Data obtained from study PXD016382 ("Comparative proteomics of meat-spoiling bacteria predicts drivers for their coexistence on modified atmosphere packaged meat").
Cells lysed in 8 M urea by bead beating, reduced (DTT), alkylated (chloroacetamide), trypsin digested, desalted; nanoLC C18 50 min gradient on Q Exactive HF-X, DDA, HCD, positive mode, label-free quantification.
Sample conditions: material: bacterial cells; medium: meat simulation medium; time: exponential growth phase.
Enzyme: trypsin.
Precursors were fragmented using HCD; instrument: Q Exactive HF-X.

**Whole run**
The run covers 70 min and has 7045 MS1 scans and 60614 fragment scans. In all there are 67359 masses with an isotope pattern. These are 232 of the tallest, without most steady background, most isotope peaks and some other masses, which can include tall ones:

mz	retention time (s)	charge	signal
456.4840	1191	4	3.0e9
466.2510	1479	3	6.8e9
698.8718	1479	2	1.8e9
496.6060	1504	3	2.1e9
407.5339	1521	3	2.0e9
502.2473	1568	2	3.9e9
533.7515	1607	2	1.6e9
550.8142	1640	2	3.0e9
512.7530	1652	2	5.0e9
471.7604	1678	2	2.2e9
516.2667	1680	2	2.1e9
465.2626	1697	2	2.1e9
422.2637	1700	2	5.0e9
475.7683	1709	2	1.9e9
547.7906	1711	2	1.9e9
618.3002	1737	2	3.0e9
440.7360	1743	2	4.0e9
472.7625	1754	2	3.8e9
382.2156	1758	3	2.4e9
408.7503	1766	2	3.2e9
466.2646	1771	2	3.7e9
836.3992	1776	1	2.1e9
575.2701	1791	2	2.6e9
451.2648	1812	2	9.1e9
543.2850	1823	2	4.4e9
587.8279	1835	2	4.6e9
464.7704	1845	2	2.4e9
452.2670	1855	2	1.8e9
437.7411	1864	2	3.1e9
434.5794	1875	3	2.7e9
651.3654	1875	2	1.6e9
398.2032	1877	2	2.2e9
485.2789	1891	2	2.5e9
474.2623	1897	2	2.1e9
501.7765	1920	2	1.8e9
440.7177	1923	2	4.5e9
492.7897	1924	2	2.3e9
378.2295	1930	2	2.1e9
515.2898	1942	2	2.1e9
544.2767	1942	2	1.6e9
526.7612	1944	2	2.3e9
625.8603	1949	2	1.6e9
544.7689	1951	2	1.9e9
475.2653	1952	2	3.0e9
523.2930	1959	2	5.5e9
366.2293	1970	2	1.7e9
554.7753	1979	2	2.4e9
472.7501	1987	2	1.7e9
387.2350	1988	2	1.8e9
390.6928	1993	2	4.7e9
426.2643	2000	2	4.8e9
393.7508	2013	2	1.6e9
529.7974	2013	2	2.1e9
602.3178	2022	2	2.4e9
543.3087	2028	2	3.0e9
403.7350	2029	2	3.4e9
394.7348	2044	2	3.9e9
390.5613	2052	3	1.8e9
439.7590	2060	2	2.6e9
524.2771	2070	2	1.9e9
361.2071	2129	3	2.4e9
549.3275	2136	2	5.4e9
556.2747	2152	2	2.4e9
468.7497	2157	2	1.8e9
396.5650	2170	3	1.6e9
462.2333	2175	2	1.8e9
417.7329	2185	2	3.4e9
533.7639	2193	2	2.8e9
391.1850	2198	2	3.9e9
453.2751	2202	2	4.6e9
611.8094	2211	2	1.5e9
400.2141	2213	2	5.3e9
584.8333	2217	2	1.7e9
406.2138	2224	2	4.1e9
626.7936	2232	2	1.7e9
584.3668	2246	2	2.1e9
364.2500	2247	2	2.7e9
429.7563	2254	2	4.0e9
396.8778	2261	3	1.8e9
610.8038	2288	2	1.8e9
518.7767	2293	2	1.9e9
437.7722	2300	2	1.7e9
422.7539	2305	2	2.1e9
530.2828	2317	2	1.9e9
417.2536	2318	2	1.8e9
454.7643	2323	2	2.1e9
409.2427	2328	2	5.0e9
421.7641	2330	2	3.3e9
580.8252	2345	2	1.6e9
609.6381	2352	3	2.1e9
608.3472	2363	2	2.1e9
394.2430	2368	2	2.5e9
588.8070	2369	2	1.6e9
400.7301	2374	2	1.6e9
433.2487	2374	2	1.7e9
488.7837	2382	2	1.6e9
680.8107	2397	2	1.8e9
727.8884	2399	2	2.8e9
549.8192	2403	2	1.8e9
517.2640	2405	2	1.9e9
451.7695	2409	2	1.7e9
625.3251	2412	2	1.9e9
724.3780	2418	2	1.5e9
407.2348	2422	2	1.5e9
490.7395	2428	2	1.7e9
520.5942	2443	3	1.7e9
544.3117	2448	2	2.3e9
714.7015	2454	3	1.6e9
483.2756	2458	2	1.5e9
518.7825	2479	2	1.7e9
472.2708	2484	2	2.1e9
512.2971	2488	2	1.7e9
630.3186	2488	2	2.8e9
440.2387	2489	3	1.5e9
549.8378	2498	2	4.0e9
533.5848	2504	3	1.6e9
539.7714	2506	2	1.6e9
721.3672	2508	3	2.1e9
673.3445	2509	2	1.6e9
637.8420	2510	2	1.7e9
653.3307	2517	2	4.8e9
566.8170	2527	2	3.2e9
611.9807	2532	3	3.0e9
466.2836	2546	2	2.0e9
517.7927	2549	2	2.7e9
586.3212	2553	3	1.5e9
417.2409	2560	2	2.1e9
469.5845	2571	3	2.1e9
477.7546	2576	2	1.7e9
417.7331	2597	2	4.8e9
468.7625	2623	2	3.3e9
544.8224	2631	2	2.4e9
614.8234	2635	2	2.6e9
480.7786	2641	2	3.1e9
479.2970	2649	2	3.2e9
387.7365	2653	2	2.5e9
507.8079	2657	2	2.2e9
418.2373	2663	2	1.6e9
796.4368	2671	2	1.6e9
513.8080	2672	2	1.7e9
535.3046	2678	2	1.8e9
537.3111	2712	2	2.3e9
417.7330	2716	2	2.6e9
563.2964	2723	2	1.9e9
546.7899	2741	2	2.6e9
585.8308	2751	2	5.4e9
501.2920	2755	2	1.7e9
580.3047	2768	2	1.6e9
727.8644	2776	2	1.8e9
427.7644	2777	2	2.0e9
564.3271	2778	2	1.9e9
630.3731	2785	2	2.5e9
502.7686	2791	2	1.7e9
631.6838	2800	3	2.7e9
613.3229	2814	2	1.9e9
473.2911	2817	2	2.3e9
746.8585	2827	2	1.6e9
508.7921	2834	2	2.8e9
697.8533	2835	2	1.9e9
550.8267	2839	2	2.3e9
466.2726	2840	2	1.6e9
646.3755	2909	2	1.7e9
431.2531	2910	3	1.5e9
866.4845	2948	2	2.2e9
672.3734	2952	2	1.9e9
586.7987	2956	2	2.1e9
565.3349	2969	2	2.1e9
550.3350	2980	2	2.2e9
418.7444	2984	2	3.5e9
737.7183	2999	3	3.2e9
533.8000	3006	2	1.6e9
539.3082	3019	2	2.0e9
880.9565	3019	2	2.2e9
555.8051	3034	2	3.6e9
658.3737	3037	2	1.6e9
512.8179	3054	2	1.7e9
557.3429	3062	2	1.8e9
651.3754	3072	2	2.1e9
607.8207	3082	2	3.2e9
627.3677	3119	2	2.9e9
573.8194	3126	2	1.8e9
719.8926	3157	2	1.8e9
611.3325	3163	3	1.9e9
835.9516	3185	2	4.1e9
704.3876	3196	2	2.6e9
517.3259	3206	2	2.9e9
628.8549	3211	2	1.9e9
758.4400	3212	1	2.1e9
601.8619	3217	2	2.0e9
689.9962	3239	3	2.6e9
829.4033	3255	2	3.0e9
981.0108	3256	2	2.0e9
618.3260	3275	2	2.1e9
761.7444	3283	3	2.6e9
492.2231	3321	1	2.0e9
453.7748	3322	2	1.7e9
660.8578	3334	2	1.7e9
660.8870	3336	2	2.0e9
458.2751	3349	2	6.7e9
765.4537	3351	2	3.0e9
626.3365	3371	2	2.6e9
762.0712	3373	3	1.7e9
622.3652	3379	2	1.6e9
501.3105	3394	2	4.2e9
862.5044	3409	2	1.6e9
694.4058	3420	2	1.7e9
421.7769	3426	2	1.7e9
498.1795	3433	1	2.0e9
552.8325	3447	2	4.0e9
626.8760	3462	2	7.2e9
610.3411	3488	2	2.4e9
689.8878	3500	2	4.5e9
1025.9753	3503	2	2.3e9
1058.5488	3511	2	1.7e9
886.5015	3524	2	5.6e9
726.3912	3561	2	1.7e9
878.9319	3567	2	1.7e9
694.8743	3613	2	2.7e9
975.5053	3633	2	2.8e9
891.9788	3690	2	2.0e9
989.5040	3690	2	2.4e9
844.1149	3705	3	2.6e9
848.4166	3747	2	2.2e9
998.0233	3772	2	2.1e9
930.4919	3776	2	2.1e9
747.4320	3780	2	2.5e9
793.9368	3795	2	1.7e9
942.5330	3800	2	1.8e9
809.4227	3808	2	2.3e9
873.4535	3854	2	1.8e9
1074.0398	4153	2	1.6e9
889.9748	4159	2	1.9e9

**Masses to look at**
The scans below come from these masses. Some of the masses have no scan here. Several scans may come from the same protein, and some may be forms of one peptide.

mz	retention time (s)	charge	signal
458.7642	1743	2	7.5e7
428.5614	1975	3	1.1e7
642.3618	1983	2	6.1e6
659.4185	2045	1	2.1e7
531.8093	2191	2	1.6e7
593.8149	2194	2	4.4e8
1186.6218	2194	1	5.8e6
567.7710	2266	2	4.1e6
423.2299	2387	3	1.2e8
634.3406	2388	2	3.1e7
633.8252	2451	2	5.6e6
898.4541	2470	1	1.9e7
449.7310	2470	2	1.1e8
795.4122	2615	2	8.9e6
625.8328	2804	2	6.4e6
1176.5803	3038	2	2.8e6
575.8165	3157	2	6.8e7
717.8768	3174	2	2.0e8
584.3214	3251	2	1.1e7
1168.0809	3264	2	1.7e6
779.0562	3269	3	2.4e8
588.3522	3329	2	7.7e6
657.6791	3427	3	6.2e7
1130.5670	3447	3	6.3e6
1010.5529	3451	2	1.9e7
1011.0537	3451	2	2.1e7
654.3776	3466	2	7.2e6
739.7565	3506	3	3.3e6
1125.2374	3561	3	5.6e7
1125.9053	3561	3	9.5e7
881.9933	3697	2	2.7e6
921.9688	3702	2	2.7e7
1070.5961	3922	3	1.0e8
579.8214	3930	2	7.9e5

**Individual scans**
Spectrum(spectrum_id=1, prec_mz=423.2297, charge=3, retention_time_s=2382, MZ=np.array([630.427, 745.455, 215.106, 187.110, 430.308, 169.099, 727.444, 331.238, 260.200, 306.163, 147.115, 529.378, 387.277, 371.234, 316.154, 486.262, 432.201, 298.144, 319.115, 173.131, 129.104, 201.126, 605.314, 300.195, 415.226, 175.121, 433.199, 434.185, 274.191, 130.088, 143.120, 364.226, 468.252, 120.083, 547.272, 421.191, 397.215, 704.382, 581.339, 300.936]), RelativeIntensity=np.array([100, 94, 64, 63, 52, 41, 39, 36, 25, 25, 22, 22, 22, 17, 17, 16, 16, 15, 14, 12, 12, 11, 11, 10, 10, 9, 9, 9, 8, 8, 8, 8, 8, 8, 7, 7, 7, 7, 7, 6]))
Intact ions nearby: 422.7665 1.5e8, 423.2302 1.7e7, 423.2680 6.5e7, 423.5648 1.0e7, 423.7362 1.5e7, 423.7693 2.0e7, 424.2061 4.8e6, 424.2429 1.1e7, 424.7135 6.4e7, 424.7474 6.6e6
Interpretation: QANHIVALDMR (prob. 90%)
Protein: Ribosomal silencing factor RsfS (rsfS, A0A9Q3SZ21)
Peaks accounted for: y1 +R 175.121; y2 +M 306.163; y3 +D 421.191; y5 +AL 605.314; y6 +V 704.382; b4-H2O 433.199; b4-NH3 434.185; b5-NH3 547.272

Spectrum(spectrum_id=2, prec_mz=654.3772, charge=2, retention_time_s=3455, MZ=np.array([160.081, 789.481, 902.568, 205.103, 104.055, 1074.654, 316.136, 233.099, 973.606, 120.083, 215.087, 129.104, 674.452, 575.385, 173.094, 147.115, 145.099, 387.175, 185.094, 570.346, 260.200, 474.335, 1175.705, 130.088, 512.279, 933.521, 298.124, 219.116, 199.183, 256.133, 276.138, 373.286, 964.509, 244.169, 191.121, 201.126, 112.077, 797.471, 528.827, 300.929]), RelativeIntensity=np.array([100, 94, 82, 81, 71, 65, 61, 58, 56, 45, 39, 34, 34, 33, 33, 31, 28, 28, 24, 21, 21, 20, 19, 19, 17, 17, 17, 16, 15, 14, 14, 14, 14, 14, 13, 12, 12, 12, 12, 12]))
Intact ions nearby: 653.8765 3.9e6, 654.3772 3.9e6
Interpretation: MTTALDVTTLLK via the M+1 peak (prob. 99%)
Protein: Ribosomal silencing factor RsfS (rsfS, A0A9Q3SZ21)
Peaks accounted for: y1 +K 147.115; y2 +L 260.200; y3 +L 373.286; y4 +T 474.335; y5 +T 575.385; y6 +V 674.452; y7 +D 789.481; y8 +L 902.568; y9 +A 973.606; y10 +T 1074.654; y11 +T 1175.705; b2 +MT 233.099; y1-H2O 129.104; y1-NH3 130.088; y10-H2O^2+ 528.827; b2-H2O 215.087; b3-H2O 316.136; b4-H2O 387.175; a2 205.103; int(TA-CO) 145.099; int(TA) 173.094; int(VT) 201.126; M immonium 104.055

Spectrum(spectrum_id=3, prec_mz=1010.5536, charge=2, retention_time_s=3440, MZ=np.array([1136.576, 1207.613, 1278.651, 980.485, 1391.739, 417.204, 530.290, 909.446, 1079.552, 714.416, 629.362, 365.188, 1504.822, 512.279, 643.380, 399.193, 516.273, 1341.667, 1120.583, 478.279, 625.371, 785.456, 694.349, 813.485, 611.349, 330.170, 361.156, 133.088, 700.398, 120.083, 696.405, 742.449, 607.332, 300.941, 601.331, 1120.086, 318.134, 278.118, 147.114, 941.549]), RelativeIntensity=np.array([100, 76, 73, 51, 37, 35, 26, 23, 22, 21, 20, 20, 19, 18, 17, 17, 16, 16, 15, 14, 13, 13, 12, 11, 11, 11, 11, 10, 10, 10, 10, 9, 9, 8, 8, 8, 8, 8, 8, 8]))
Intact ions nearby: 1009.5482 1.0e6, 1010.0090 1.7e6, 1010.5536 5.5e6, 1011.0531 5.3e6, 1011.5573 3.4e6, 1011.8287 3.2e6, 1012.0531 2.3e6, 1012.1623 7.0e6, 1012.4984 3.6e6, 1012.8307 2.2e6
Interpretation: VSTEVLLAAGVANTSELSMK (prob. 99%)
Protein: Aminotransferase (KIJ12_08010, A0A9Q3SYW5)
Peaks accounted for: y1 +K 147.114; y3 +SM 365.188; y4 +L 478.279; y6 +SE 694.349; y8 +NT 909.446; y9 +A 980.485; y10 +V 1079.552; y11 +G 1136.576; y12 +A 1207.613; y13 +A 1278.651; y14 +L 1391.739; y15 +L 1504.822; b4 417.204; b5 +V 516.273; b6 +L 629.362; b7 +L 742.449; b8 +A 813.485; b10 +AG 941.549; b4-H2O 399.193; b6-H2O 611.349; int(STE) 318.134; int(TEV) 330.170

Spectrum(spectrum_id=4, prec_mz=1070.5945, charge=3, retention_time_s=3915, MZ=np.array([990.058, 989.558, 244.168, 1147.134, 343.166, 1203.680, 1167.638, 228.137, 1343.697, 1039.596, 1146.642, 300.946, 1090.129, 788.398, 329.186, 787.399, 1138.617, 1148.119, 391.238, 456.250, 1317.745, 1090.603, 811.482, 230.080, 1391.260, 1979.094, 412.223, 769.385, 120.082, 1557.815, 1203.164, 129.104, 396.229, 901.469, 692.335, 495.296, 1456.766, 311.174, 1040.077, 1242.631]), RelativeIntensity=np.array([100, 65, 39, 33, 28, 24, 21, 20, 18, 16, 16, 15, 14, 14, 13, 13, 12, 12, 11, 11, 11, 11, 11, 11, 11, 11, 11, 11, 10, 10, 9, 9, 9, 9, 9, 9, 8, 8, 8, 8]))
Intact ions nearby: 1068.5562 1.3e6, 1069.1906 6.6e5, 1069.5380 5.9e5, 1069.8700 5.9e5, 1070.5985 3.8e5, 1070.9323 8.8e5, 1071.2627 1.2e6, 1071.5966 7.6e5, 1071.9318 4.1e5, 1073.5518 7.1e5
Interpretation: LNTTFDLLNTVPGLQVSTKPQGAFYLFPK (prob. 90%)
Protein: Aminotransferase (KIJ12_08010, A0A9Q3SYW5)
Peaks accounted for: y2 +PK 244.168; y3 +F 391.238; y10 1167.638; y18^2+ 989.558; y21^2+ +NTV 1146.642; y22^2+ +L 1203.164; b2 +LN 228.137; b3 +T 329.186; b6 +TFD 692.335; y1-H2O 129.104; b3-H2O 311.174; b4-H2O 412.223; b7-H2O 787.399; b7-NH3 788.398; b8-NH3 901.469; int(PGLQ) 396.229; int(DLLN) 456.250; int(PGLQV) 495.296; F immonium 120.082; y18^2+ iso1 990.058; y21^2+ iso1 1147.134

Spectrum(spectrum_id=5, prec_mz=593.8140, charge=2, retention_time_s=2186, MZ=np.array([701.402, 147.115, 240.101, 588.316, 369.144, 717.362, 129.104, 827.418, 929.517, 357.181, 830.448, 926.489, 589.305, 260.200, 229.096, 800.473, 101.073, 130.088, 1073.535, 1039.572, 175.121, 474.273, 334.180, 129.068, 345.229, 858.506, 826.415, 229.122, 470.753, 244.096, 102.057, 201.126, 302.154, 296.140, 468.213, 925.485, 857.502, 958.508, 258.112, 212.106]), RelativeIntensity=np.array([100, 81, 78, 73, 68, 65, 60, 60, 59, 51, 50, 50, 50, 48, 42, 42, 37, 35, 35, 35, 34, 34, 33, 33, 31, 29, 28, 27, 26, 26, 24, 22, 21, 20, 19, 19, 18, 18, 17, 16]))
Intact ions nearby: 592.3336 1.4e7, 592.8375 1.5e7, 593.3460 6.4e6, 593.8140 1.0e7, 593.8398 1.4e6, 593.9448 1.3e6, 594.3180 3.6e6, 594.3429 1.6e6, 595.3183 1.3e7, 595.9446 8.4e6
Interpretation: EQEVLNEAVR (prob. 99%)
Protein: Aminotransferase (KIJ12_08010, A0A9Q3SYW5)
Peaks accounted for: y1 +R 175.121; y3 +AV 345.229; y4 +E 474.273; y5 +N 588.316; y6 +L 701.402; y7 +V 800.473; y8 +E 929.517; b2 +EQ 258.112; y9-H2O 1039.572; b2-H2O 240.101; b3-H2O 369.144; b4-H2O 468.213; a1 102.057; int(QEV) 357.181; Q immonium 101.073

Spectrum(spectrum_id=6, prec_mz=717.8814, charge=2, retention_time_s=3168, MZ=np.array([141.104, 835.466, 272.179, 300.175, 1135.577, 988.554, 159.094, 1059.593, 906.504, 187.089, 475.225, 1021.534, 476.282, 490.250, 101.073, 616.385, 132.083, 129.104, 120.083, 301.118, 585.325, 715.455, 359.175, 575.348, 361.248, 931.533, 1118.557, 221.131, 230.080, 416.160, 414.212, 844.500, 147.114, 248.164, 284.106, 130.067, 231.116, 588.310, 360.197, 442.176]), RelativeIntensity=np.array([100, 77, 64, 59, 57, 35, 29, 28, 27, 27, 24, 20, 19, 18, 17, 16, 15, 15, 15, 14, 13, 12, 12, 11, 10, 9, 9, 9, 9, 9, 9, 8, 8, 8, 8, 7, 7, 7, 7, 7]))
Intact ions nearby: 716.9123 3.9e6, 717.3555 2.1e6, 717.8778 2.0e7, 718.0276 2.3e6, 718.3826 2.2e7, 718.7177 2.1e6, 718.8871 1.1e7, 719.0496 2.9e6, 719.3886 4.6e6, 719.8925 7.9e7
Interpretation: LWNDAPYVDLTK (prob. 90%)
Protein: Ribosomal silencing factor RsfS (rsfS, A0A9Q3SZ21)
Peaks accounted for: y1 +K 147.114; y2 +T 248.164; y3 +L 361.248; y4 +D 476.282; y5 +V 575.348; y7 +PY 835.466; y8 +A 906.504; y9 +D 1021.534; y10 +N 1135.577; b2 +LW 300.175; y1-H2O 129.104; y10-NH3 1118.557; a2 272.179; int(ND) 230.080; int(NDA) 301.118; int(PYV) 360.197; int(WND) 416.160; int(PYVD) 475.225; int(PYVDL) 588.310; W immonium 159.094

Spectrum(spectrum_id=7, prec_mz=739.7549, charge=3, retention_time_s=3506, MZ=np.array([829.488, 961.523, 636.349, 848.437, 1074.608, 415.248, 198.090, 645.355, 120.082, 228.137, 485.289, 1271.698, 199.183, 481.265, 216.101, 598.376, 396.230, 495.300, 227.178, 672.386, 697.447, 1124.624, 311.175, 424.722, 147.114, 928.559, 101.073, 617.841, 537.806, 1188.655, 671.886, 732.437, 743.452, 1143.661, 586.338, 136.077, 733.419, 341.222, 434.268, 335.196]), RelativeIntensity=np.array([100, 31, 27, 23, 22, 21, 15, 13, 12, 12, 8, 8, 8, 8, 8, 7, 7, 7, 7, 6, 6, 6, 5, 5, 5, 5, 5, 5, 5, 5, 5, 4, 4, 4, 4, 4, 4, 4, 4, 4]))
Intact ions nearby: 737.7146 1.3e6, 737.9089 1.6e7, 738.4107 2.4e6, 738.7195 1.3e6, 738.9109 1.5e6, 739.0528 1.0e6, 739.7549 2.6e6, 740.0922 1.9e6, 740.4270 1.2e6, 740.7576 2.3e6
Interpretation: RLNTTFDLLNTVPGLQVSTK (prob. 99%)
Protein: Aminotransferase (KIJ12_08010, A0A9Q3SYW5)
Peaks accounted for: y1 +K 147.114; y3 +ST 335.196; y4 +V 434.268; y7 +GLQ 732.437; y8 +P 829.488; y8^2+ 415.248; y9 +V 928.559; y11 +NT 1143.661; b4 485.289; b5 +T 586.338; b7 +FD 848.437; b7^2+ 424.722; b8 +L 961.523; b8^2+ 481.265; b9 +L 1074.608; b9^2+ 537.806; b10 +N 1188.655; b11^2+ +T 645.355; b11-H2O 1271.698; b11-H2O^2+ 636.349; int(NT-H2O) 198.090; int(LL-CO) 199.183; int(NT) 216.101; int(LL) 227.178; int(LN) 228.137; int(LLN) 341.222; int(PGLQ) 396.230; int(PGLQV) 495.300; Q immonium 101.073; F immonium 120.082

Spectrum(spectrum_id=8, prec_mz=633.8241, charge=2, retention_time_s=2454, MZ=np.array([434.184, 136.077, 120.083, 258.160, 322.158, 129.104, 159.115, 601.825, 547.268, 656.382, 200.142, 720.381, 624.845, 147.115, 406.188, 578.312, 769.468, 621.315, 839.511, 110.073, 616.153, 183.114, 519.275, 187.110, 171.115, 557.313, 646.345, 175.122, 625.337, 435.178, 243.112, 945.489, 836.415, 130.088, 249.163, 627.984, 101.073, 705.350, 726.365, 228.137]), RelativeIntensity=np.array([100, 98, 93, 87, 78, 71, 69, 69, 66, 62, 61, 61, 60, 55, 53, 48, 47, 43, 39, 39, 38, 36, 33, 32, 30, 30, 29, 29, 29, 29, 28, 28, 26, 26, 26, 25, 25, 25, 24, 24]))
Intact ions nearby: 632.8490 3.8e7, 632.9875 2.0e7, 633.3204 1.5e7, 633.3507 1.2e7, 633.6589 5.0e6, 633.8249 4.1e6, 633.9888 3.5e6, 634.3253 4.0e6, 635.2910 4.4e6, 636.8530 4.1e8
Interpretation: (pyro)-QANHIVALDM(ox)R (prob. 99%)
Protein: Ribosomal silencing factor RsfS (rsfS, A0A9Q3SZ21)
Peaks accounted for: y1 +R 175.122; y2 +M(ox) 322.158; y5 +ALD 621.315; y6 +V 720.381; y10^2+ 578.312; b4 434.184; b5 +I 547.268; b6 +V 646.345; b9 +ALD 945.489; y2-CH4SO 258.160; y5-CH4SO 557.313; y6-CH4SO 656.382; y7-CH4SO 769.468; a4 406.188; a5 519.275; prec-CH4SO^2+ 601.825; Q immonium 101.073; H immonium 110.073

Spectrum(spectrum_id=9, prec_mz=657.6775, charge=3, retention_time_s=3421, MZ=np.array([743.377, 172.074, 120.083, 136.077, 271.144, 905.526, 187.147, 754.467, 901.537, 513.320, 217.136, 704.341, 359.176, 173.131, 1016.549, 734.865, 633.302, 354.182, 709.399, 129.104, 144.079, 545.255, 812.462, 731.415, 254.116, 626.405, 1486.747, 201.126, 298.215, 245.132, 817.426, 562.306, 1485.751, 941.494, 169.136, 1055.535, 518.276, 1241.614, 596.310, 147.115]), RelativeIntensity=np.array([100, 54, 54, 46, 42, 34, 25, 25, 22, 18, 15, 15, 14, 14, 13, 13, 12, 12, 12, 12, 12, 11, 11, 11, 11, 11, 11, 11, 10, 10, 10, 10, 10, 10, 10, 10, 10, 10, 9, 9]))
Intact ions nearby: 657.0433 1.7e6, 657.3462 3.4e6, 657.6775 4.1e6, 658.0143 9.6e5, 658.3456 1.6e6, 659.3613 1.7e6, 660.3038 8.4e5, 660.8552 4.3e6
Interpretation: KVSLMADYFVIADAASNR (prob. 90%); NGVTIPFNWEHINGPFK via the M+1 peak (prob. 5%)
Another sequence also explains some of the peaks.
Protein: Ribosomal silencing factor RsfS (rsfS, A0A9Q3SZ21)
Peaks accounted for (first sequence): y5 518.276; y6 +D 633.302; y7 +A 704.341; y8 +I 817.426; b9 1055.535; y3-NH3 359.176; F immonium 120.083; Y immonium 136.077
Probable second peptide in the scan: RATLALQFYPVLAGSAYK/3 at m/z 657.04, with y1 147.115; b5 513.320; y6 596.310; b6 626.405; y7 709.399; b7 754.467; b8 901.537

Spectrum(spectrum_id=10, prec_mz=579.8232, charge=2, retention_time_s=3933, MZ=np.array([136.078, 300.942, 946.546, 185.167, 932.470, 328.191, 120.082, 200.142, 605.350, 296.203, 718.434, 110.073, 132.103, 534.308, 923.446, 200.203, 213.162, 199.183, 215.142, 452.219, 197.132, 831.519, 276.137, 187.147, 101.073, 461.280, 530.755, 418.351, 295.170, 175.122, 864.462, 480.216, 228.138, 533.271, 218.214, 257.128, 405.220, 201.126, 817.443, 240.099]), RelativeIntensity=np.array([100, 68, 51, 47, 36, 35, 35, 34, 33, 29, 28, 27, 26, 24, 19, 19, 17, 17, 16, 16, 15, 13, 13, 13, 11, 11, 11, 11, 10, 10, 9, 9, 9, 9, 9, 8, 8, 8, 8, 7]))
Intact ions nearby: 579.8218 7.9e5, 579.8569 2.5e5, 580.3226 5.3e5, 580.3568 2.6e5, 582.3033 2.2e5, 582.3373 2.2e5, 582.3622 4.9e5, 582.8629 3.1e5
Interpretation: LTVFFQQYI (prob. 75%)
Protein: Aminotransferase (KIJ12_08010, A0A9Q3SYW5), if the peptide is right
Peaks accounted for: y1 +I 132.103; y2 +Y 295.170; b2 +LT 215.142; b4 +VF 461.280; b7 +FQQ 864.462; y3-H2O 405.220; b2-H2O 197.132; b3-H2O 296.203; a2 187.147; Q immonium 101.073; F immonium 120.082; Y immonium 136.078

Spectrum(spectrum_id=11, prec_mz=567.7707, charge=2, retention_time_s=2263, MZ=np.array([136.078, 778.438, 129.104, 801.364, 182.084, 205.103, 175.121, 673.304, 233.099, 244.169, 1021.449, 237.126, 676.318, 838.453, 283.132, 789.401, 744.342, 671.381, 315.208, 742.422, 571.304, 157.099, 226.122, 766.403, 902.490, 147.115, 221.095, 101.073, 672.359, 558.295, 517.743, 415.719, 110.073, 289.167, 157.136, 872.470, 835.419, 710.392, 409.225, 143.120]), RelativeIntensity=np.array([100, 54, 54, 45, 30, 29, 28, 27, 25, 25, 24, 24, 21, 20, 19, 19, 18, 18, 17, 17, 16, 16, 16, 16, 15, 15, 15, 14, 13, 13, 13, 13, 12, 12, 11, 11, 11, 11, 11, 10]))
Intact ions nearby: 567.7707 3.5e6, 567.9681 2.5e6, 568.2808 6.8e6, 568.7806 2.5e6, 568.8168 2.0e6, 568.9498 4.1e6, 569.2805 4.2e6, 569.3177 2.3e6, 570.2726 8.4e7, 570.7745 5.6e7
Interpretation: LGYGAGYYDR (prob. 99%)
Protein: 5-formyltetrahydrofolate cyclo-ligase (C122C_0621, A0A9Q3SZL8)
Peaks accounted for: y1 +R 175.121; y5 673.304; y6 +A 744.342; y7 +G 801.364; y9 +GY 1021.449; a2 143.120; Y immonium 136.078

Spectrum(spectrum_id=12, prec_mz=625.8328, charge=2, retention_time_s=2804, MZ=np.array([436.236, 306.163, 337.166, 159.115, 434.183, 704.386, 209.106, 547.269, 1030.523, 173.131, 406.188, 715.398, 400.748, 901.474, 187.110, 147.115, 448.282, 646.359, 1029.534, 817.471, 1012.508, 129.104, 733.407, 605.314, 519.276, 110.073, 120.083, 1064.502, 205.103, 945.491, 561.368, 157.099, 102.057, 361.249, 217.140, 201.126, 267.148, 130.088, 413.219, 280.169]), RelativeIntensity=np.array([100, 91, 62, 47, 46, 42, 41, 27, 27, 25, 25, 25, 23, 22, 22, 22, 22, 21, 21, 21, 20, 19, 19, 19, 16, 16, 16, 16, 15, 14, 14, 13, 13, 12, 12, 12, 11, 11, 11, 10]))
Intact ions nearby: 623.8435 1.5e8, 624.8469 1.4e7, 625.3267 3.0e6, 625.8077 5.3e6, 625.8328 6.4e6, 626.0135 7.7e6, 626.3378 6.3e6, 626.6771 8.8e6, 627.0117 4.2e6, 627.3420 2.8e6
Relative to scan 8, the neutral mass is about 15.98 Da lighter. Recurring here: that scan's b4, b5 and b9. Shifted by that mass: that scan's y6 to 704.386.
Interpretation: (pyro)-QANHIVALDMR (prob. 90%)
Protein: Ribosomal silencing factor RsfS (rsfS, A0A9Q3SZ21)
Peaks accounted for: y2 +MR 306.163; y5 +ALD 605.314; y6 +V 704.386; y7 +I 817.471; b4 434.183; b5 +I 547.269; b9 945.491; a4 406.188; a5 519.276; int(ANHI) 436.236; H immonium 110.073

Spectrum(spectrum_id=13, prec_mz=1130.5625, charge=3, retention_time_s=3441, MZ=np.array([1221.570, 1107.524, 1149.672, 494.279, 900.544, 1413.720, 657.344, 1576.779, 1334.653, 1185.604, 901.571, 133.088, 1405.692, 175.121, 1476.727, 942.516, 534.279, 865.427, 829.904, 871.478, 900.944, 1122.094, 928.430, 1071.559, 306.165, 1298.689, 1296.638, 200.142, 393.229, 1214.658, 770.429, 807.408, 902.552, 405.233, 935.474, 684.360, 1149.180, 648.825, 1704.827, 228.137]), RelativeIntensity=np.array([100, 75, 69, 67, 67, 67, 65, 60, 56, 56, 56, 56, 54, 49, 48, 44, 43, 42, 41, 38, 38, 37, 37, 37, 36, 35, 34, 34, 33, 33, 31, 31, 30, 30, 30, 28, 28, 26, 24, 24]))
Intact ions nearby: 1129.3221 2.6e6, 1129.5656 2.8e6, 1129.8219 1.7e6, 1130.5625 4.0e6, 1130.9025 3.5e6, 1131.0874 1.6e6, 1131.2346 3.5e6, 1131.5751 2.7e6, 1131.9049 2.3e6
Interpretation: LLDHM(ox)TSNPTAVAQYAAIAALNGDQSSVEVMR (prob. 90%)
Protein: Aminotransferase (KIJ12_08010, A0A9Q3SYW5)
Peaks accounted for: y1 +R 175.121; y2 +M 306.165; y3 +V 405.233; y4 +E 534.279; y7 +SSV 807.408; y8 +Q 935.474; y10 +GD 1107.524; y11 +N 1221.570; y12 +L 1334.653; y13 +A 1405.692; y14 +A 1476.727; b8 928.430; b12 1296.638; b12^2+ 648.825; b15^2+ +AQY 829.904; b16^2+ +A 865.427; b17^2+ +A 900.944; int(LN-CO) 200.142; int(LN) 228.137

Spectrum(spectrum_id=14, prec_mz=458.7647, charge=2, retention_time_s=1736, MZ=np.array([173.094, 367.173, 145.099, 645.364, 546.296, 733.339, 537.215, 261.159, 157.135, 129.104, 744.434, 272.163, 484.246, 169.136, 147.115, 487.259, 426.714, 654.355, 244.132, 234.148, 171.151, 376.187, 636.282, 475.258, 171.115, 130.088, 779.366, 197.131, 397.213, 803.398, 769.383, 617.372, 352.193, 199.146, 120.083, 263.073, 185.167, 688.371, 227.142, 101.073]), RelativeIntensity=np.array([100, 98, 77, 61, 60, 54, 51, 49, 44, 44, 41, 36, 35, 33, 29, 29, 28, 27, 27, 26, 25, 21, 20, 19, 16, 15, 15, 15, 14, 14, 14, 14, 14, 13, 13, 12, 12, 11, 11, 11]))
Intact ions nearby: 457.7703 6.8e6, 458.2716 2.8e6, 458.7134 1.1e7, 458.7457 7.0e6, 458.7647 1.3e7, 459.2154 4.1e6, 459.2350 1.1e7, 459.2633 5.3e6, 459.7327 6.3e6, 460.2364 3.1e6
Interpretation: TAVVAVDNK (prob. 99%)
Protein: Ribosomal silencing factor RsfS (rsfS, A0A9Q3SZ21)
Peaks accounted for: y1 +K 147.115; y2 +N 261.159; y3 +D 376.187; y4 +V 475.258; y5 +A 546.296; y6 +V 645.364; y7 +V 744.434; b2 +TA 173.094; b3 +V 272.163; y1-H2O 129.104; y1-NH3 130.088; y2-NH3 244.132; a2 145.099; int(AV) 171.115; int(VV-CO) 171.151; int(VV) 199.146

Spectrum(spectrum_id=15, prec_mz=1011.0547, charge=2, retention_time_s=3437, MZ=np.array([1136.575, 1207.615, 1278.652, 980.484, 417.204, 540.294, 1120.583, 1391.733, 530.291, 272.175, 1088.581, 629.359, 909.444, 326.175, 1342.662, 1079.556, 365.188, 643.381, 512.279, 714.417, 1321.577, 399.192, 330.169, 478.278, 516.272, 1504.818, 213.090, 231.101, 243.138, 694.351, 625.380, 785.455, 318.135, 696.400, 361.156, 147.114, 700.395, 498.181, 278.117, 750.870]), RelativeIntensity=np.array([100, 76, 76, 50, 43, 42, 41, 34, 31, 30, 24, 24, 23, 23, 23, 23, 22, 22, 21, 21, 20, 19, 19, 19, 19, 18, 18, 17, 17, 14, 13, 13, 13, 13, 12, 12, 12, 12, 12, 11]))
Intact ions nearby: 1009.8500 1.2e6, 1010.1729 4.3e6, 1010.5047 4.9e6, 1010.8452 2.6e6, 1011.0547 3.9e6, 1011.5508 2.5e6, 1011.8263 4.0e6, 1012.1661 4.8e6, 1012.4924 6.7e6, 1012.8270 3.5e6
Interpretation: VSTEVLLAAGVANTSELSMK via the M+1 peak (prob. 99%)
Protein: Aminotransferase (KIJ12_08010, A0A9Q3SYW5)
Peaks accounted for: y1 +K 147.114; y3 +SM 365.188; y4 +L 478.278; y6 +SE 694.351; y8 +NT 909.444; y9 +A 980.484; y10 +V 1079.556; y11 +G 1136.575; y12 +A 1207.615; y13 +A 1278.652; y14 +L 1391.733; y15 +L 1504.818; b4 417.204; b5 +V 516.272; b6 +L 629.359; b4-H2O 399.192; int(TE-H2O) 213.090; int(TE) 231.101; int(EL) 243.138; int(STE) 318.135; int(TEV) 330.169

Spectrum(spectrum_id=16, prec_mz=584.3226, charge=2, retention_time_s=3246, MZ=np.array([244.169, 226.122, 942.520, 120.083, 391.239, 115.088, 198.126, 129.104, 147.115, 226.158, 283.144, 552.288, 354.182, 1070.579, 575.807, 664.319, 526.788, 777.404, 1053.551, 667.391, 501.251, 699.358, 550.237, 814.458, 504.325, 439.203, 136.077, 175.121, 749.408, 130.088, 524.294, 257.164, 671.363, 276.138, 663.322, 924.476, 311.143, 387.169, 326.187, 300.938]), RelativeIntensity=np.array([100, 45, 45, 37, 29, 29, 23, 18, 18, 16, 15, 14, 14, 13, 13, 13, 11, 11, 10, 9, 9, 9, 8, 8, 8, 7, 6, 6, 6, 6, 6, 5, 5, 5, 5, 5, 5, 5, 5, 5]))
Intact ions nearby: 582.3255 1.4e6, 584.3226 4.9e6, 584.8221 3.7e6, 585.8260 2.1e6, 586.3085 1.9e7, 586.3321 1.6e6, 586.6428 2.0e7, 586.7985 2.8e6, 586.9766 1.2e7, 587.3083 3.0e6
Interpretation: PQGAFYLFPK (prob. 99%)
Protein: Aminotransferase (KIJ12_08010, A0A9Q3SYW5)
Peaks accounted for: y1 +K 147.115; y2 +P 244.169; y3 +F 391.239; y4 +L 504.325; y5 +Y 667.391; y6 +F 814.458; y8 +GA 942.520; y9 +Q 1070.579; b2 +PQ 226.122; b3 +G 283.144; b4 +A 354.182; b5 +F 501.251; b6 +Y 664.319; b7 +L 777.404; b8 +F 924.476; y1-H2O 129.104; y1-NH3 130.088; y2-H2O 226.158; y9-NH3 1053.551; a2 198.126; a4 326.187; a7 749.408; prec-NH3^2+ 575.807; int(GAF) 276.138; int(FY) 311.143; int(GAFY) 439.203; F immonium 120.083; Y immonium 136.077

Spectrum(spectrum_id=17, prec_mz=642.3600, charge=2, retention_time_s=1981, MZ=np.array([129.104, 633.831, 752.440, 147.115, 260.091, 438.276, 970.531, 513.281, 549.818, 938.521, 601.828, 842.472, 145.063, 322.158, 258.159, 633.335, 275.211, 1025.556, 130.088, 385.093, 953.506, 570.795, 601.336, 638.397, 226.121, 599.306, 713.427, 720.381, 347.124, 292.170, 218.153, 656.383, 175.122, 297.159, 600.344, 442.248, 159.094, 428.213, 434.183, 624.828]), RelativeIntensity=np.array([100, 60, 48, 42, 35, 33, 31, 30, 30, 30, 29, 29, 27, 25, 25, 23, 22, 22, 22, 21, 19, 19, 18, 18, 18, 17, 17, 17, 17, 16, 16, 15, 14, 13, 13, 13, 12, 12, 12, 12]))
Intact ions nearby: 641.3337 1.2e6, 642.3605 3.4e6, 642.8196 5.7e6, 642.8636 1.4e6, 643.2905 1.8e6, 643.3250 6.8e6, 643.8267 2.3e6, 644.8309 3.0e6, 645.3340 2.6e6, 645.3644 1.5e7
Interpretation: KANHIVALDM(ox)R (prob. 30%)
Protein: a variant or close relative of Ribosomal silencing factor RsfS (rsfS, A0A9Q3SZ21), if the peptide is right
Peaks accounted for: y1 +R 175.122; y2 +M(ox) 322.158; y6 720.381; y8 +HI 970.531; y8-NH3 953.506; b3-NH3 297.159; prec-H2O^2+ 633.335; prec-NH3^2+ 633.831

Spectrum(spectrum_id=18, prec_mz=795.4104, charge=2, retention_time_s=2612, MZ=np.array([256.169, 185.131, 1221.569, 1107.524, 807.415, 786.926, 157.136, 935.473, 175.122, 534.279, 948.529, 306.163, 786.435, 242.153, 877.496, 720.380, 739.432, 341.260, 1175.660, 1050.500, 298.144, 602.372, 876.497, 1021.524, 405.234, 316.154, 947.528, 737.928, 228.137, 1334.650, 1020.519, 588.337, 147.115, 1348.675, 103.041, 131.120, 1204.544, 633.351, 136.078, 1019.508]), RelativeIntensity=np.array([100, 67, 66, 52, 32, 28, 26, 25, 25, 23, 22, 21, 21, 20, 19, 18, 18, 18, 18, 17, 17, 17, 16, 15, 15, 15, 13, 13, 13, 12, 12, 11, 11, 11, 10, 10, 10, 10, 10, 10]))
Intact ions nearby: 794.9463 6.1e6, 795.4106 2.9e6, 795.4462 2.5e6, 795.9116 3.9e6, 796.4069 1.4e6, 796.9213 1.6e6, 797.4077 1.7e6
Relative to scan 13, the neutral mass is about 1799.86 Da lighter. Recurring here: scan 13's y2, y3, y4, y7, y8, y10, y11 and y12.
Interpretation: IAALNGDQSSVEVMR (prob. 99%)
Protein: Aminotransferase (KIJ12_08010, A0A9Q3SYW5)
Peaks accounted for: y1 +R 175.122; y2 +M 306.163; y3 +V 405.234; y4 +E 534.279; y5 +V 633.351; y6 +S 720.380; y7 +S 807.415; y8 +Q 935.473; y9 +D 1050.500; y10 +G 1107.524; y11 +N 1221.569; y12 +L 1334.650; b2 +IA 185.131; b3 +A 256.169; y11-NH3 1204.544; a2 157.136; int(LN) 228.137; int(SVE-H2O) 298.144; int(SVE) 316.154

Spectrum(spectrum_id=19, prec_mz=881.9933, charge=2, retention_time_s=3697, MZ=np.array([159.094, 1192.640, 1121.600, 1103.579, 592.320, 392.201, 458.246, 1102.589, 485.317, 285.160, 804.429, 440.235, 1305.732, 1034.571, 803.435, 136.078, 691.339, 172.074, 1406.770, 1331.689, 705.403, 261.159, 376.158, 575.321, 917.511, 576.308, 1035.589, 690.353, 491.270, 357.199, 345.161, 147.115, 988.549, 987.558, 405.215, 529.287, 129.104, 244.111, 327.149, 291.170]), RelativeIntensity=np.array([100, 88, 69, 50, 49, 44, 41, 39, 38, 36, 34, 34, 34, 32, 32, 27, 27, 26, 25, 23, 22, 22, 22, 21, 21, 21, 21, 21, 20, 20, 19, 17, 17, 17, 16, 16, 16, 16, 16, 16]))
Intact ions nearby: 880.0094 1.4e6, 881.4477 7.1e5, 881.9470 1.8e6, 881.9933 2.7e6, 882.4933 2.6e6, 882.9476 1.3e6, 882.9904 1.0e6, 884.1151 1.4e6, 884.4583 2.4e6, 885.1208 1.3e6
Interpretation: IGWTLASSEIITVMNK (prob. 90%)
Protein: Aminotransferase (KIJ12_08010, A0A9Q3SYW5)
Peaks accounted for: y1 +K 147.115; y2 +N 261.159; y3 +M 392.201; y4 +V 491.270; y5 +T 592.320; y6 +I 705.403; y9 +SEI 1034.571; y10 +S 1121.600; y11 +A 1192.640; y12 +L 1305.732; y13 +T 1406.770; b3 +IGW 357.199; b4 +T 458.246; y1-H2O 129.104; b4-H2O 440.235; int(GW) 244.111; int(GWT-H2O) 327.149; int(GWT) 345.161; W immonium 159.094
Probable second peptide in the scan: GNLM(ox)DIDAIIDGLNSGK/2 at m/z 881.45, with b2 172.074; b3 285.160; y3 291.170; y4 405.215; y6 575.321; y7 690.353; y8 803.435; y10 987.558; y11 1102.589

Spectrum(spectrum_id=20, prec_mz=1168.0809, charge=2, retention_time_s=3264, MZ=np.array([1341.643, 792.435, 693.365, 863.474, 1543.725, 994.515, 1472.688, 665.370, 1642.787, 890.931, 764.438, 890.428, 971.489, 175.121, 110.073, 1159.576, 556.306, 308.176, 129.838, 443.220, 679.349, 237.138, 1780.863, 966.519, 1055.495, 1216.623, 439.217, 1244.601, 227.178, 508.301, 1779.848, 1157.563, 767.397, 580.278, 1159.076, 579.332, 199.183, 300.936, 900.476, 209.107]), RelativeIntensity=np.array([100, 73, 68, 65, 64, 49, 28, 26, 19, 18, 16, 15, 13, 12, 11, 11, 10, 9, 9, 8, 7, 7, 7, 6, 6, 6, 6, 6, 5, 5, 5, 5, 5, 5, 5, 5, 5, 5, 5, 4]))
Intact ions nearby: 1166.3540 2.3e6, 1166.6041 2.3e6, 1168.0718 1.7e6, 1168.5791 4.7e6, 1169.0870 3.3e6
Interpretation: ILEEAHVAMPSGEGFGMAGYLR (prob. 99%)
Protein: Aminotransferase (KIJ12_08010, A0A9Q3SYW5)
Peaks accounted for: y1 +R 175.121; y5 579.332; y7 +GM 767.397; y9 +GF 971.489; y11 +GE 1157.563; y13 +PS 1341.643; y14 +M 1472.688; y15 +A 1543.725; y16 +V 1642.787; y17 +H 1779.848; y17^2+ 890.428; b2 +IL 227.178; b5 +EEA 556.306; b6 +H 693.365; b7 +V 792.435; b8 +A 863.474; b9 +M 994.515; a2 199.183; a6 665.370; a7 764.438; a9 966.519; prec-H2O^2+ 1159.076; prec-NH3^2+ 1159.576; int(AH) 209.107; int(HV) 237.138; int(AHV) 308.176; int(HVAM) 439.217; int(LEEA) 443.220; H immonium 110.073; y17^2+ iso1 890.931; y17 iso1 1780.863

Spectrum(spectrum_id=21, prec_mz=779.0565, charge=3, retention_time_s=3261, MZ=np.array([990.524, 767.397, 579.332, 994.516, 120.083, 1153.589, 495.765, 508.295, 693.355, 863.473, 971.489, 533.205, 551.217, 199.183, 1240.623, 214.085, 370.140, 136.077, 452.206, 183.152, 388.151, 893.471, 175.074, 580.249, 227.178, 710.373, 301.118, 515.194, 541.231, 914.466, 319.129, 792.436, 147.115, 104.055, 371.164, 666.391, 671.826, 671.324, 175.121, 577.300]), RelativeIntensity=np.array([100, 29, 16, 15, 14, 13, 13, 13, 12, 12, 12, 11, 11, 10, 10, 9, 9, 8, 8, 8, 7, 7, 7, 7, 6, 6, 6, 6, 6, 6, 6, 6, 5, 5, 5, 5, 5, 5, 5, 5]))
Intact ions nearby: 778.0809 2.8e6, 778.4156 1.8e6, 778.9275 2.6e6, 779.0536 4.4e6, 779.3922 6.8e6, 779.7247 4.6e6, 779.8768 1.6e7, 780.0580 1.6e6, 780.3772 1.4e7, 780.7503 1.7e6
Same neutral mass as scan 20, at another charge and at about the same time. Recurring here: that scan's b2, b7, b8, b9, y1, y5, y7 and y9.
Interpretation: ILEEAHVAMPSGEGFGMAGYLR (prob. 99%)
Protein: Aminotransferase (KIJ12_08010, A0A9Q3SYW5)
Peaks accounted for: y1 +R 175.121; y4 +GYL 508.295; y5 +A 579.332; y6 +M 710.373; y7 +G 767.397; y8 +F 914.466; y9 +G 971.489; y13^2+ 671.324; b2 +IL 227.178; b7 792.436; b8 +A 863.473; b9 +M 994.516; a2 199.183; int(PSGE) 371.164; M immonium 104.055; F immonium 120.083; Y immonium 136.077; y13^2+ iso1 671.826

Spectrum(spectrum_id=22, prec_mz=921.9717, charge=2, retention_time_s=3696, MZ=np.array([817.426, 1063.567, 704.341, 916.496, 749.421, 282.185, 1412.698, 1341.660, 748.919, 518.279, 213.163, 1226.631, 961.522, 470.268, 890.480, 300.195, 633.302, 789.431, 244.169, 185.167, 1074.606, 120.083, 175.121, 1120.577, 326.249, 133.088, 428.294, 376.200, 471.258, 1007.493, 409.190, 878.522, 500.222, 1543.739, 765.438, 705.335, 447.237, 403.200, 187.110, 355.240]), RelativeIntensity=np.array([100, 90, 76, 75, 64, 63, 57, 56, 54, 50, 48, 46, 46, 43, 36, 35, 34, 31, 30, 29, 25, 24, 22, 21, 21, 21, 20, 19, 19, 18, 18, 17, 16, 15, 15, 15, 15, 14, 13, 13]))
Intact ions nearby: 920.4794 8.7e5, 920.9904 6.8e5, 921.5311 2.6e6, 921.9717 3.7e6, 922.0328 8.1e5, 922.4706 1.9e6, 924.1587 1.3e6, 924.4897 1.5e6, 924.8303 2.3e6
Against scan 9, this peptide measures about 128.08 Da lighter. Recurring here: scan 9's y5, y6, y7 and y8.
Interpretation: VSLMADYFVIADAASNR (prob. 99%)
Protein: Ribosomal silencing factor RsfS (rsfS, A0A9Q3SZ21)
Peaks accounted for: y1 +R 175.121; y3 +SN 376.200; y4 +A 447.237; y5 +A 518.279; y6 +D 633.302; y7 +A 704.341; y8 +I 817.426; y9 +V 916.496; y10 +F 1063.567; y11 +Y 1226.631; y12 +D 1341.660; y13 +A 1412.698; y14 +M 1543.739; b2 +VS 187.110; b3 +L 300.195; b3-H2O 282.185; int(VI-CO) 185.167; int(VI) 213.163; F immonium 120.083

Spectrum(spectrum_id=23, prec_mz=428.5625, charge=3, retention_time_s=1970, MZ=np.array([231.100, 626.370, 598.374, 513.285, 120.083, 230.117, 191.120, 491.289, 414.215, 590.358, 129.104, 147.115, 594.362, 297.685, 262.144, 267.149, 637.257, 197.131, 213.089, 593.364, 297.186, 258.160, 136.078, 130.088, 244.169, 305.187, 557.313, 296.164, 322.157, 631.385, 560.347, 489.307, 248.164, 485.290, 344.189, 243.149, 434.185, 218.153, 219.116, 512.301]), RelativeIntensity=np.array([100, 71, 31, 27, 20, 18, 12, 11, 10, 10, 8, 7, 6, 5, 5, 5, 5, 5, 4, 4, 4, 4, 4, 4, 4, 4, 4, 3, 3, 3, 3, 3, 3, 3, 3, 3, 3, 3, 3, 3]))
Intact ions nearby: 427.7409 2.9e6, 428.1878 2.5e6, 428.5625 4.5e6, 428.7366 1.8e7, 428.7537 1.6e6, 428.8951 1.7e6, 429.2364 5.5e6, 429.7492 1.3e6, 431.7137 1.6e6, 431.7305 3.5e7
Interpretation: QANHIVALDM(ox)R (prob. 40%)
Protein: Ribosomal silencing factor RsfS (rsfS, A0A9Q3SZ21), if the peptide is right
Peaks accounted for: y2 +M(ox)R 322.157; b4-NH3 434.185

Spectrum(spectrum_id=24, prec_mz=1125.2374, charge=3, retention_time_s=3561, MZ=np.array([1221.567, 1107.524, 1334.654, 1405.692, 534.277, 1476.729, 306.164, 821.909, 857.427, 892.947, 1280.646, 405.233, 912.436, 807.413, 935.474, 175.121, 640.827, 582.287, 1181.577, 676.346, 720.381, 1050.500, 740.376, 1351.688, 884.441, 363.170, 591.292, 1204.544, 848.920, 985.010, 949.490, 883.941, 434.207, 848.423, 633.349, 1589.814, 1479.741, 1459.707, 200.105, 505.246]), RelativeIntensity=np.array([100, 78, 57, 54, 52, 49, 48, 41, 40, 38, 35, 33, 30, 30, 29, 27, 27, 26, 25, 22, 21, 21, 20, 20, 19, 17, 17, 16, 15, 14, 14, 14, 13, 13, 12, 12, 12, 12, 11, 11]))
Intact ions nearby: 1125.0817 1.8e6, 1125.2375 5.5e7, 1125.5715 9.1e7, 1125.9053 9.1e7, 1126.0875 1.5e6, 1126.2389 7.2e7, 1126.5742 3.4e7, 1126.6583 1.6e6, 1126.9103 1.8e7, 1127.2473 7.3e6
Relative to scan 13, the neutral mass is about 15.98 Da lighter. Shared peaks include scan 13's y4, y7, y8, y10, y11, y12, y13 and y14. Moved by the same mass, divided by the ion's charge: scan 13's b8 to 912.436, b12 to 1280.646, b12^2+ to 640.827, b15^2+ to 821.909, b16^2+ to 857.427.
Interpretation: LLDHMTSNPTAVAQYAAIAALNGDQSSVEVMR (prob. 99%)
Protein: Aminotransferase (KIJ12_08010, A0A9Q3SYW5)
Peaks accounted for: y1 +R 175.121; y2 +M 306.164; y3 +V 405.233; y4 +E 534.277; y5 +V 633.349; y6 +S 720.381; y7 +S 807.413; y8 +Q 935.474; y9 +D 1050.500; y10 +G 1107.524; y11 +N 1221.567; y12 +L 1334.654; y13 +A 1405.692; y14 +A 1476.729; y15 +I 1589.814; b8 912.436; b9^2+ +P 505.246; b11 +TA 1181.577; b11^2+ 591.292; b12 +V 1280.646; b12^2+ 640.827; b13 +A 1351.688; b13^2+ 676.346; b14 +Q 1479.741; b14^2+ 740.376; b15^2+ +Y 821.909; b16^2+ +A 857.427; b17^2+ +A 892.947; b18^2+ +I 949.490; b19^2+ +A 985.010; y11-NH3 1204.544; y14-NH3 1459.707; b11-H2O^2+ 582.287; b16-H2O^2+ 848.423; b16-NH3^2+ 848.920; b17-H2O^2+ 883.941; b17-NH3^2+ 884.441; int(AQ) 200.105; int(AQY) 363.170; int(AQYA) 434.207

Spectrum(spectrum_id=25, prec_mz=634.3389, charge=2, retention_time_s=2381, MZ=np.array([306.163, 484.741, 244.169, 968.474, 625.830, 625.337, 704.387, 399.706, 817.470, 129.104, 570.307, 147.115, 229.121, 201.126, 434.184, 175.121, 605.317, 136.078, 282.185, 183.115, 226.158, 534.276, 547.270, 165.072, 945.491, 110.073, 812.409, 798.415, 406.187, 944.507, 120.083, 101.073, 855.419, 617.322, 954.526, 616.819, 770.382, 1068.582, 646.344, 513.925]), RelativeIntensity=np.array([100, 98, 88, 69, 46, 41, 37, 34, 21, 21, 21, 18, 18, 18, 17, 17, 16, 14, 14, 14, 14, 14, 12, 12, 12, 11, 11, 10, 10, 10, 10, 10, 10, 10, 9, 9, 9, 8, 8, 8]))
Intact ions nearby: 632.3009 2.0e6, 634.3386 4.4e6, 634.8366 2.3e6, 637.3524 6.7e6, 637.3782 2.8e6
Same neutral mass as scan 1, at another charge and at about the same time. Shared peaks include that scan's y1, y2, y5 and y6.
Interpretation: QANHIVALDMR (prob. 99%)
Protein: Ribosomal silencing factor RsfS (rsfS, A0A9Q3SZ21)
Peaks accounted for: y1 +R 175.121; y2 +M 306.163; y4 +LD 534.276; y5 +A 605.317; y6 +V 704.387; y7 +I 817.470; y8 +H 954.526; y9 +N 1068.582; y10^2+ +A 570.307; b10^2+ 547.270; b4-NH3 434.184; b6-NH3 646.344; b9-H2O 944.507; b9-NH3 945.491; a1 101.073; prec-H2O^2+ 625.337; prec-NH3^2+ 625.830; int(LD-CO) 201.126; int(LD) 229.121; H immonium 110.073

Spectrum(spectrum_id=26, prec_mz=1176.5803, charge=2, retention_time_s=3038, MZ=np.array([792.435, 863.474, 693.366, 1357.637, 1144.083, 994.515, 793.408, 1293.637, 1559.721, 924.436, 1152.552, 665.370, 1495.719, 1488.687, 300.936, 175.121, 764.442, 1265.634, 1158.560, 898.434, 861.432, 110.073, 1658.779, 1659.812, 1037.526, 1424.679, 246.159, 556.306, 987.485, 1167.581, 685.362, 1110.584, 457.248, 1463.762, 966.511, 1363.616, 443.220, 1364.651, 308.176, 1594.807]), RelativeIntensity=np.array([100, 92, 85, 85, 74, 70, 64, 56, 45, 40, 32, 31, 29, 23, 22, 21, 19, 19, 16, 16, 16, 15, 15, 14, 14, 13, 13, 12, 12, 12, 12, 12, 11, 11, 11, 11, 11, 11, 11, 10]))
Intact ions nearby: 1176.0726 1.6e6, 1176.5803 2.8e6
Interpretation: ILEEAHVAMPSGEGFGM(ox)AGYLR via the M+1 peak (prob. 90%)
Protein: Aminotransferase (KIJ12_08010, A0A9Q3SYW5)
Peaks accounted for: y1 +R 175.121; y9 987.485; y13 1357.637; y14 +M 1488.687; y15 +A 1559.721; y16 +V 1658.779; y17^2+ +H 898.434; b5 556.306; b6 +H 693.366; b7 +V 792.435; b8 +A 863.474; b9 +M 994.515; y13-CH4SO 1293.637; y14-CH4SO 1424.679; y15-CH4SO 1495.719; a6 665.370; a7 764.442; prec-CH4SO^2+ 1144.083; int(AHV) 308.176; int(LEEA) 443.220; H immonium 110.073

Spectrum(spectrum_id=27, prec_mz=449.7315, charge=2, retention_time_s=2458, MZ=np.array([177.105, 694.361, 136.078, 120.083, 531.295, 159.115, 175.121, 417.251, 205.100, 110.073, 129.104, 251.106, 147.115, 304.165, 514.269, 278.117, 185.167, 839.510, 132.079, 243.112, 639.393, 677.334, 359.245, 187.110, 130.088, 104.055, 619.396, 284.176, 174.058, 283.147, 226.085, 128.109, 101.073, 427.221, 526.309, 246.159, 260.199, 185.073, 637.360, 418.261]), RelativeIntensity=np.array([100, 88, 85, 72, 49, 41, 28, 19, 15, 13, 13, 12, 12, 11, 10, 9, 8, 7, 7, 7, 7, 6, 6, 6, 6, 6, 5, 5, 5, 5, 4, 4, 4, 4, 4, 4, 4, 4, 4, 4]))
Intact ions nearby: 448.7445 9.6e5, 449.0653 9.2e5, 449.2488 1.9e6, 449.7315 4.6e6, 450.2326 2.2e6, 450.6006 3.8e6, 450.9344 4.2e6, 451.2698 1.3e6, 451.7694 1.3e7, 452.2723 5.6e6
Interpretation: GFYNLER (prob. 98%)
Protein: Ribosomal silencing factor RsfS (rsfS, A0A9Q3SZ21)
Peaks accounted for: y1 +R 175.121; y2 +E 304.165; y3 +L 417.251; y4 +N 531.295; y5 +Y 694.361; b2 +GF 205.100; y4-NH3 514.269; y5-NH3 677.334; a2 177.105; int(YN) 278.117; F immonium 120.083; Y immonium 136.078

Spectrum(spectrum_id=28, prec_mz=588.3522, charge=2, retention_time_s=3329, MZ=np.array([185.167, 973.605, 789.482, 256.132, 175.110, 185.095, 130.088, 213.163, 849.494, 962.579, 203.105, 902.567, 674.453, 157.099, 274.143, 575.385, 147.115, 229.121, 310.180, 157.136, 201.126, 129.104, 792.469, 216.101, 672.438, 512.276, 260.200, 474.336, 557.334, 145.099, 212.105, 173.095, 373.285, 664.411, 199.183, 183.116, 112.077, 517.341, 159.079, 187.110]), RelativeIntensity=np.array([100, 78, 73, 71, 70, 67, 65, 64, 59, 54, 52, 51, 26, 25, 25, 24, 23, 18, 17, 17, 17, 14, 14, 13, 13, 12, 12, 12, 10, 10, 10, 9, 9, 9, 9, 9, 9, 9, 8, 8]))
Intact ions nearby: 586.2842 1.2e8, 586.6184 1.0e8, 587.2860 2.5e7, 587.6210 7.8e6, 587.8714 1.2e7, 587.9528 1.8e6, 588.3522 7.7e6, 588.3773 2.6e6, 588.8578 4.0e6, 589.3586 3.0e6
Interpretation: TTALDVTTLLK (prob. 90%)
Protein: Ribosomal silencing factor RsfS (rsfS, A0A9Q3SZ21)
Peaks accounted for: y1 +K 147.115; y2 +L 260.200; y3 +L 373.285; y4 +T 474.336; y5 +T 575.385; y6 +V 674.453; y7 +D 789.482; y8 +L 902.567; y9 +A 973.605; b2 +TT 203.105; b3 +A 274.143; y1-H2O 129.104; y1-NH3 130.088; b2-H2O 185.095; b3-H2O 256.132; a2 175.110; int(TA-CO) 145.099; int(TA) 173.095; int(VT-H2O) 183.116; int(VT) 201.126; int(LD) 229.121

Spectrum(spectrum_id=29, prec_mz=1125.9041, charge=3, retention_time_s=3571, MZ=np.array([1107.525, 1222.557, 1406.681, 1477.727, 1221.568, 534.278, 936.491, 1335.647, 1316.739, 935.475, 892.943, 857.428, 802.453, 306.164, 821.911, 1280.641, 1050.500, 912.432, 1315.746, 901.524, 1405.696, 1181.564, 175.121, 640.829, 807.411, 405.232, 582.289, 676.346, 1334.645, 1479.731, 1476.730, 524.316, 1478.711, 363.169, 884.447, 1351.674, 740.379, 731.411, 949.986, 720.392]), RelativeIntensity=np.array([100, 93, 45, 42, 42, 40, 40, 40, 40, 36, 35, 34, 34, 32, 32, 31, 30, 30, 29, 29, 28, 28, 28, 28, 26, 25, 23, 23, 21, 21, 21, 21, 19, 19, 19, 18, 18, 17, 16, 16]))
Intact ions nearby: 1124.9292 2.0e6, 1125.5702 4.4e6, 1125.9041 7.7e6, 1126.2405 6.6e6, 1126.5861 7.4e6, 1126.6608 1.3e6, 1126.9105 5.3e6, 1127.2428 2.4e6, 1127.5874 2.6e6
Interpretation: LLDHMTSNPTAVAQYAAIAALN(deam)GDQSSVEVMR via the M+1 peak (prob. 55%); LLDHMTSNPTAVAQYAAIAALNGDQSSVEVMR via the M+2 peak (prob. 35%)
The 1 Da shift has two readings: isotope or deamidation.
Protein: Aminotransferase (KIJ12_08010, A0A9Q3SYW5)
Peaks accounted for (first sequence): y1 +R 175.121; y2 +M 306.164; y3 +V 405.232; y4 +E 534.278; y6 +SV 720.392; y7 +S 807.411; y8 +Q 935.475; y9 +D 1050.500; y10 +G 1107.525; y11 +N(deam) 1222.557; y12 +L 1335.647; y13 +A 1406.681; y14 +A 1477.727; b8 912.432; b11 +PTA 1181.564; b12 +V 1280.641; b12^2+ 640.829; b13 +A 1351.674; b13^2+ 676.346; b14 +Q 1479.731; b14^2+ 740.379; b15^2+ +Y 821.911; b16^2+ +A 857.428; b17^2+ +A 892.943; b11-H2O^2+ 582.289; b13-NH3 1334.645; b17-NH3^2+ 884.447; b29-H2O^2+ 1476.730; int(AQY) 363.169

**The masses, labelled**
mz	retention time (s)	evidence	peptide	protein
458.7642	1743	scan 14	TAVVAVDNK	rsfS
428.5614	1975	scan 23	QANHIVALDM(ox)R (only a guess)	rsfS, if the peptide is right
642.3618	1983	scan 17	KANHIVALDM(ox)R (only a guess)	a variant or close relative of rsfS, if the peptide is right
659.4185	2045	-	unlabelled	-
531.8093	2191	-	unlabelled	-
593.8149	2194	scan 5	EQEVLNEAVR	Aminotransferase (A0A9Q3SYW5)
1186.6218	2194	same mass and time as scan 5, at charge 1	EQEVLNEAVR	Aminotransferase (A0A9Q3SYW5)
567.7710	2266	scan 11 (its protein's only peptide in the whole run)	LGYGAGYYDR	5-formyltetrahydrofolate cyclo-ligase (A0A9Q3SZL8) (rests on one peptide)
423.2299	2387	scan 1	QANHIVALDMR	rsfS
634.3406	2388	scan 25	QANHIVALDMR	rsfS
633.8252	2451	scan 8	(pyro)-QANHIVALDM(ox)R	rsfS
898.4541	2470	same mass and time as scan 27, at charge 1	GFYNLER	rsfS
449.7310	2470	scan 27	GFYNLER	rsfS
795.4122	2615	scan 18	IAALNGDQSSVEVMR	Aminotransferase (A0A9Q3SYW5)
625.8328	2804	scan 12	(pyro)-QANHIVALDMR	rsfS
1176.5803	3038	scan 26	ILEEAHVAMPSGEGFGM(ox)AGYLR via the M+1 peak	Aminotransferase (A0A9Q3SYW5)
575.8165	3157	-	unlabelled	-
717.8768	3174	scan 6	LWNDAPYVDLTK	rsfS
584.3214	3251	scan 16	PQGAFYLFPK	Aminotransferase (A0A9Q3SYW5)
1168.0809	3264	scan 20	ILEEAHVAMPSGEGFGMAGYLR	Aminotransferase (A0A9Q3SYW5)
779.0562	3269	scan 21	ILEEAHVAMPSGEGFGMAGYLR	Aminotransferase (A0A9Q3SYW5)
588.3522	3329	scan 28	TTALDVTTLLK	rsfS
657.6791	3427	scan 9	KVSLMADYFVIADAASNR	rsfS
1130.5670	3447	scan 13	LLDHM(ox)TSNPTAVAQYAAIAALNGDQSSVEVMR	Aminotransferase (A0A9Q3SYW5)
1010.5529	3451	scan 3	VSTEVLLAAGVANTSELSMK	Aminotransferase (A0A9Q3SYW5)
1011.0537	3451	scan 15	VSTEVLLAAGVANTSELSMK via the M+1 peak	Aminotransferase (A0A9Q3SYW5)
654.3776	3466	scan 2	MTTALDVTTLLK via the M+1 peak	rsfS
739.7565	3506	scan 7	RLNTTFDLLNTVPGLQVSTK	Aminotransferase (A0A9Q3SYW5)
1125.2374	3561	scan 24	LLDHMTSNPTAVAQYAAIAALNGDQSSVEVMR	Aminotransferase (A0A9Q3SYW5)
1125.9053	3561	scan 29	LLDHMTSNPTAVAQYAAIAALN(deam)GDQSSVEVMR via the M+1 peak (uncertain)	Aminotransferase (A0A9Q3SYW5)
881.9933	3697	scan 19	IGWTLASSEIITVMNK	Aminotransferase (A0A9Q3SYW5)
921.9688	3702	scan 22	VSLMADYFVIADAASNR	rsfS
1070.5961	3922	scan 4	LNTTFDLLNTVPGLQVSTKPQGAFYLFPK	Aminotransferase (A0A9Q3SYW5)
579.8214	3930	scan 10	LTVFFQQYI (uncertain)	Aminotransferase (A0A9Q3SYW5), if the peptide is right

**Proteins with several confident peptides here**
- Scans 1, 2, 6, 8, 9, 12, 14, 22, 25, 27 and 28: 8 peptides of Ribosomal silencing factor RsfS (rsfS, A0A9Q3SZ21). These scans cover residues 1-50 and 100-118 of its 123 residues. Scans 17 and 23 may belong here too.
- Scans 3, 4, 5, 7, 13, 15, 16, 18, 19, 20, 21, 24, 26 and 29: 9 peptides of Aminotransferase (KIJ12_08010, A0A9Q3SYW5). These scans cover residues 244-291, 297-368 and 374-383 of its 393 residues. Scan 10 may belong here too.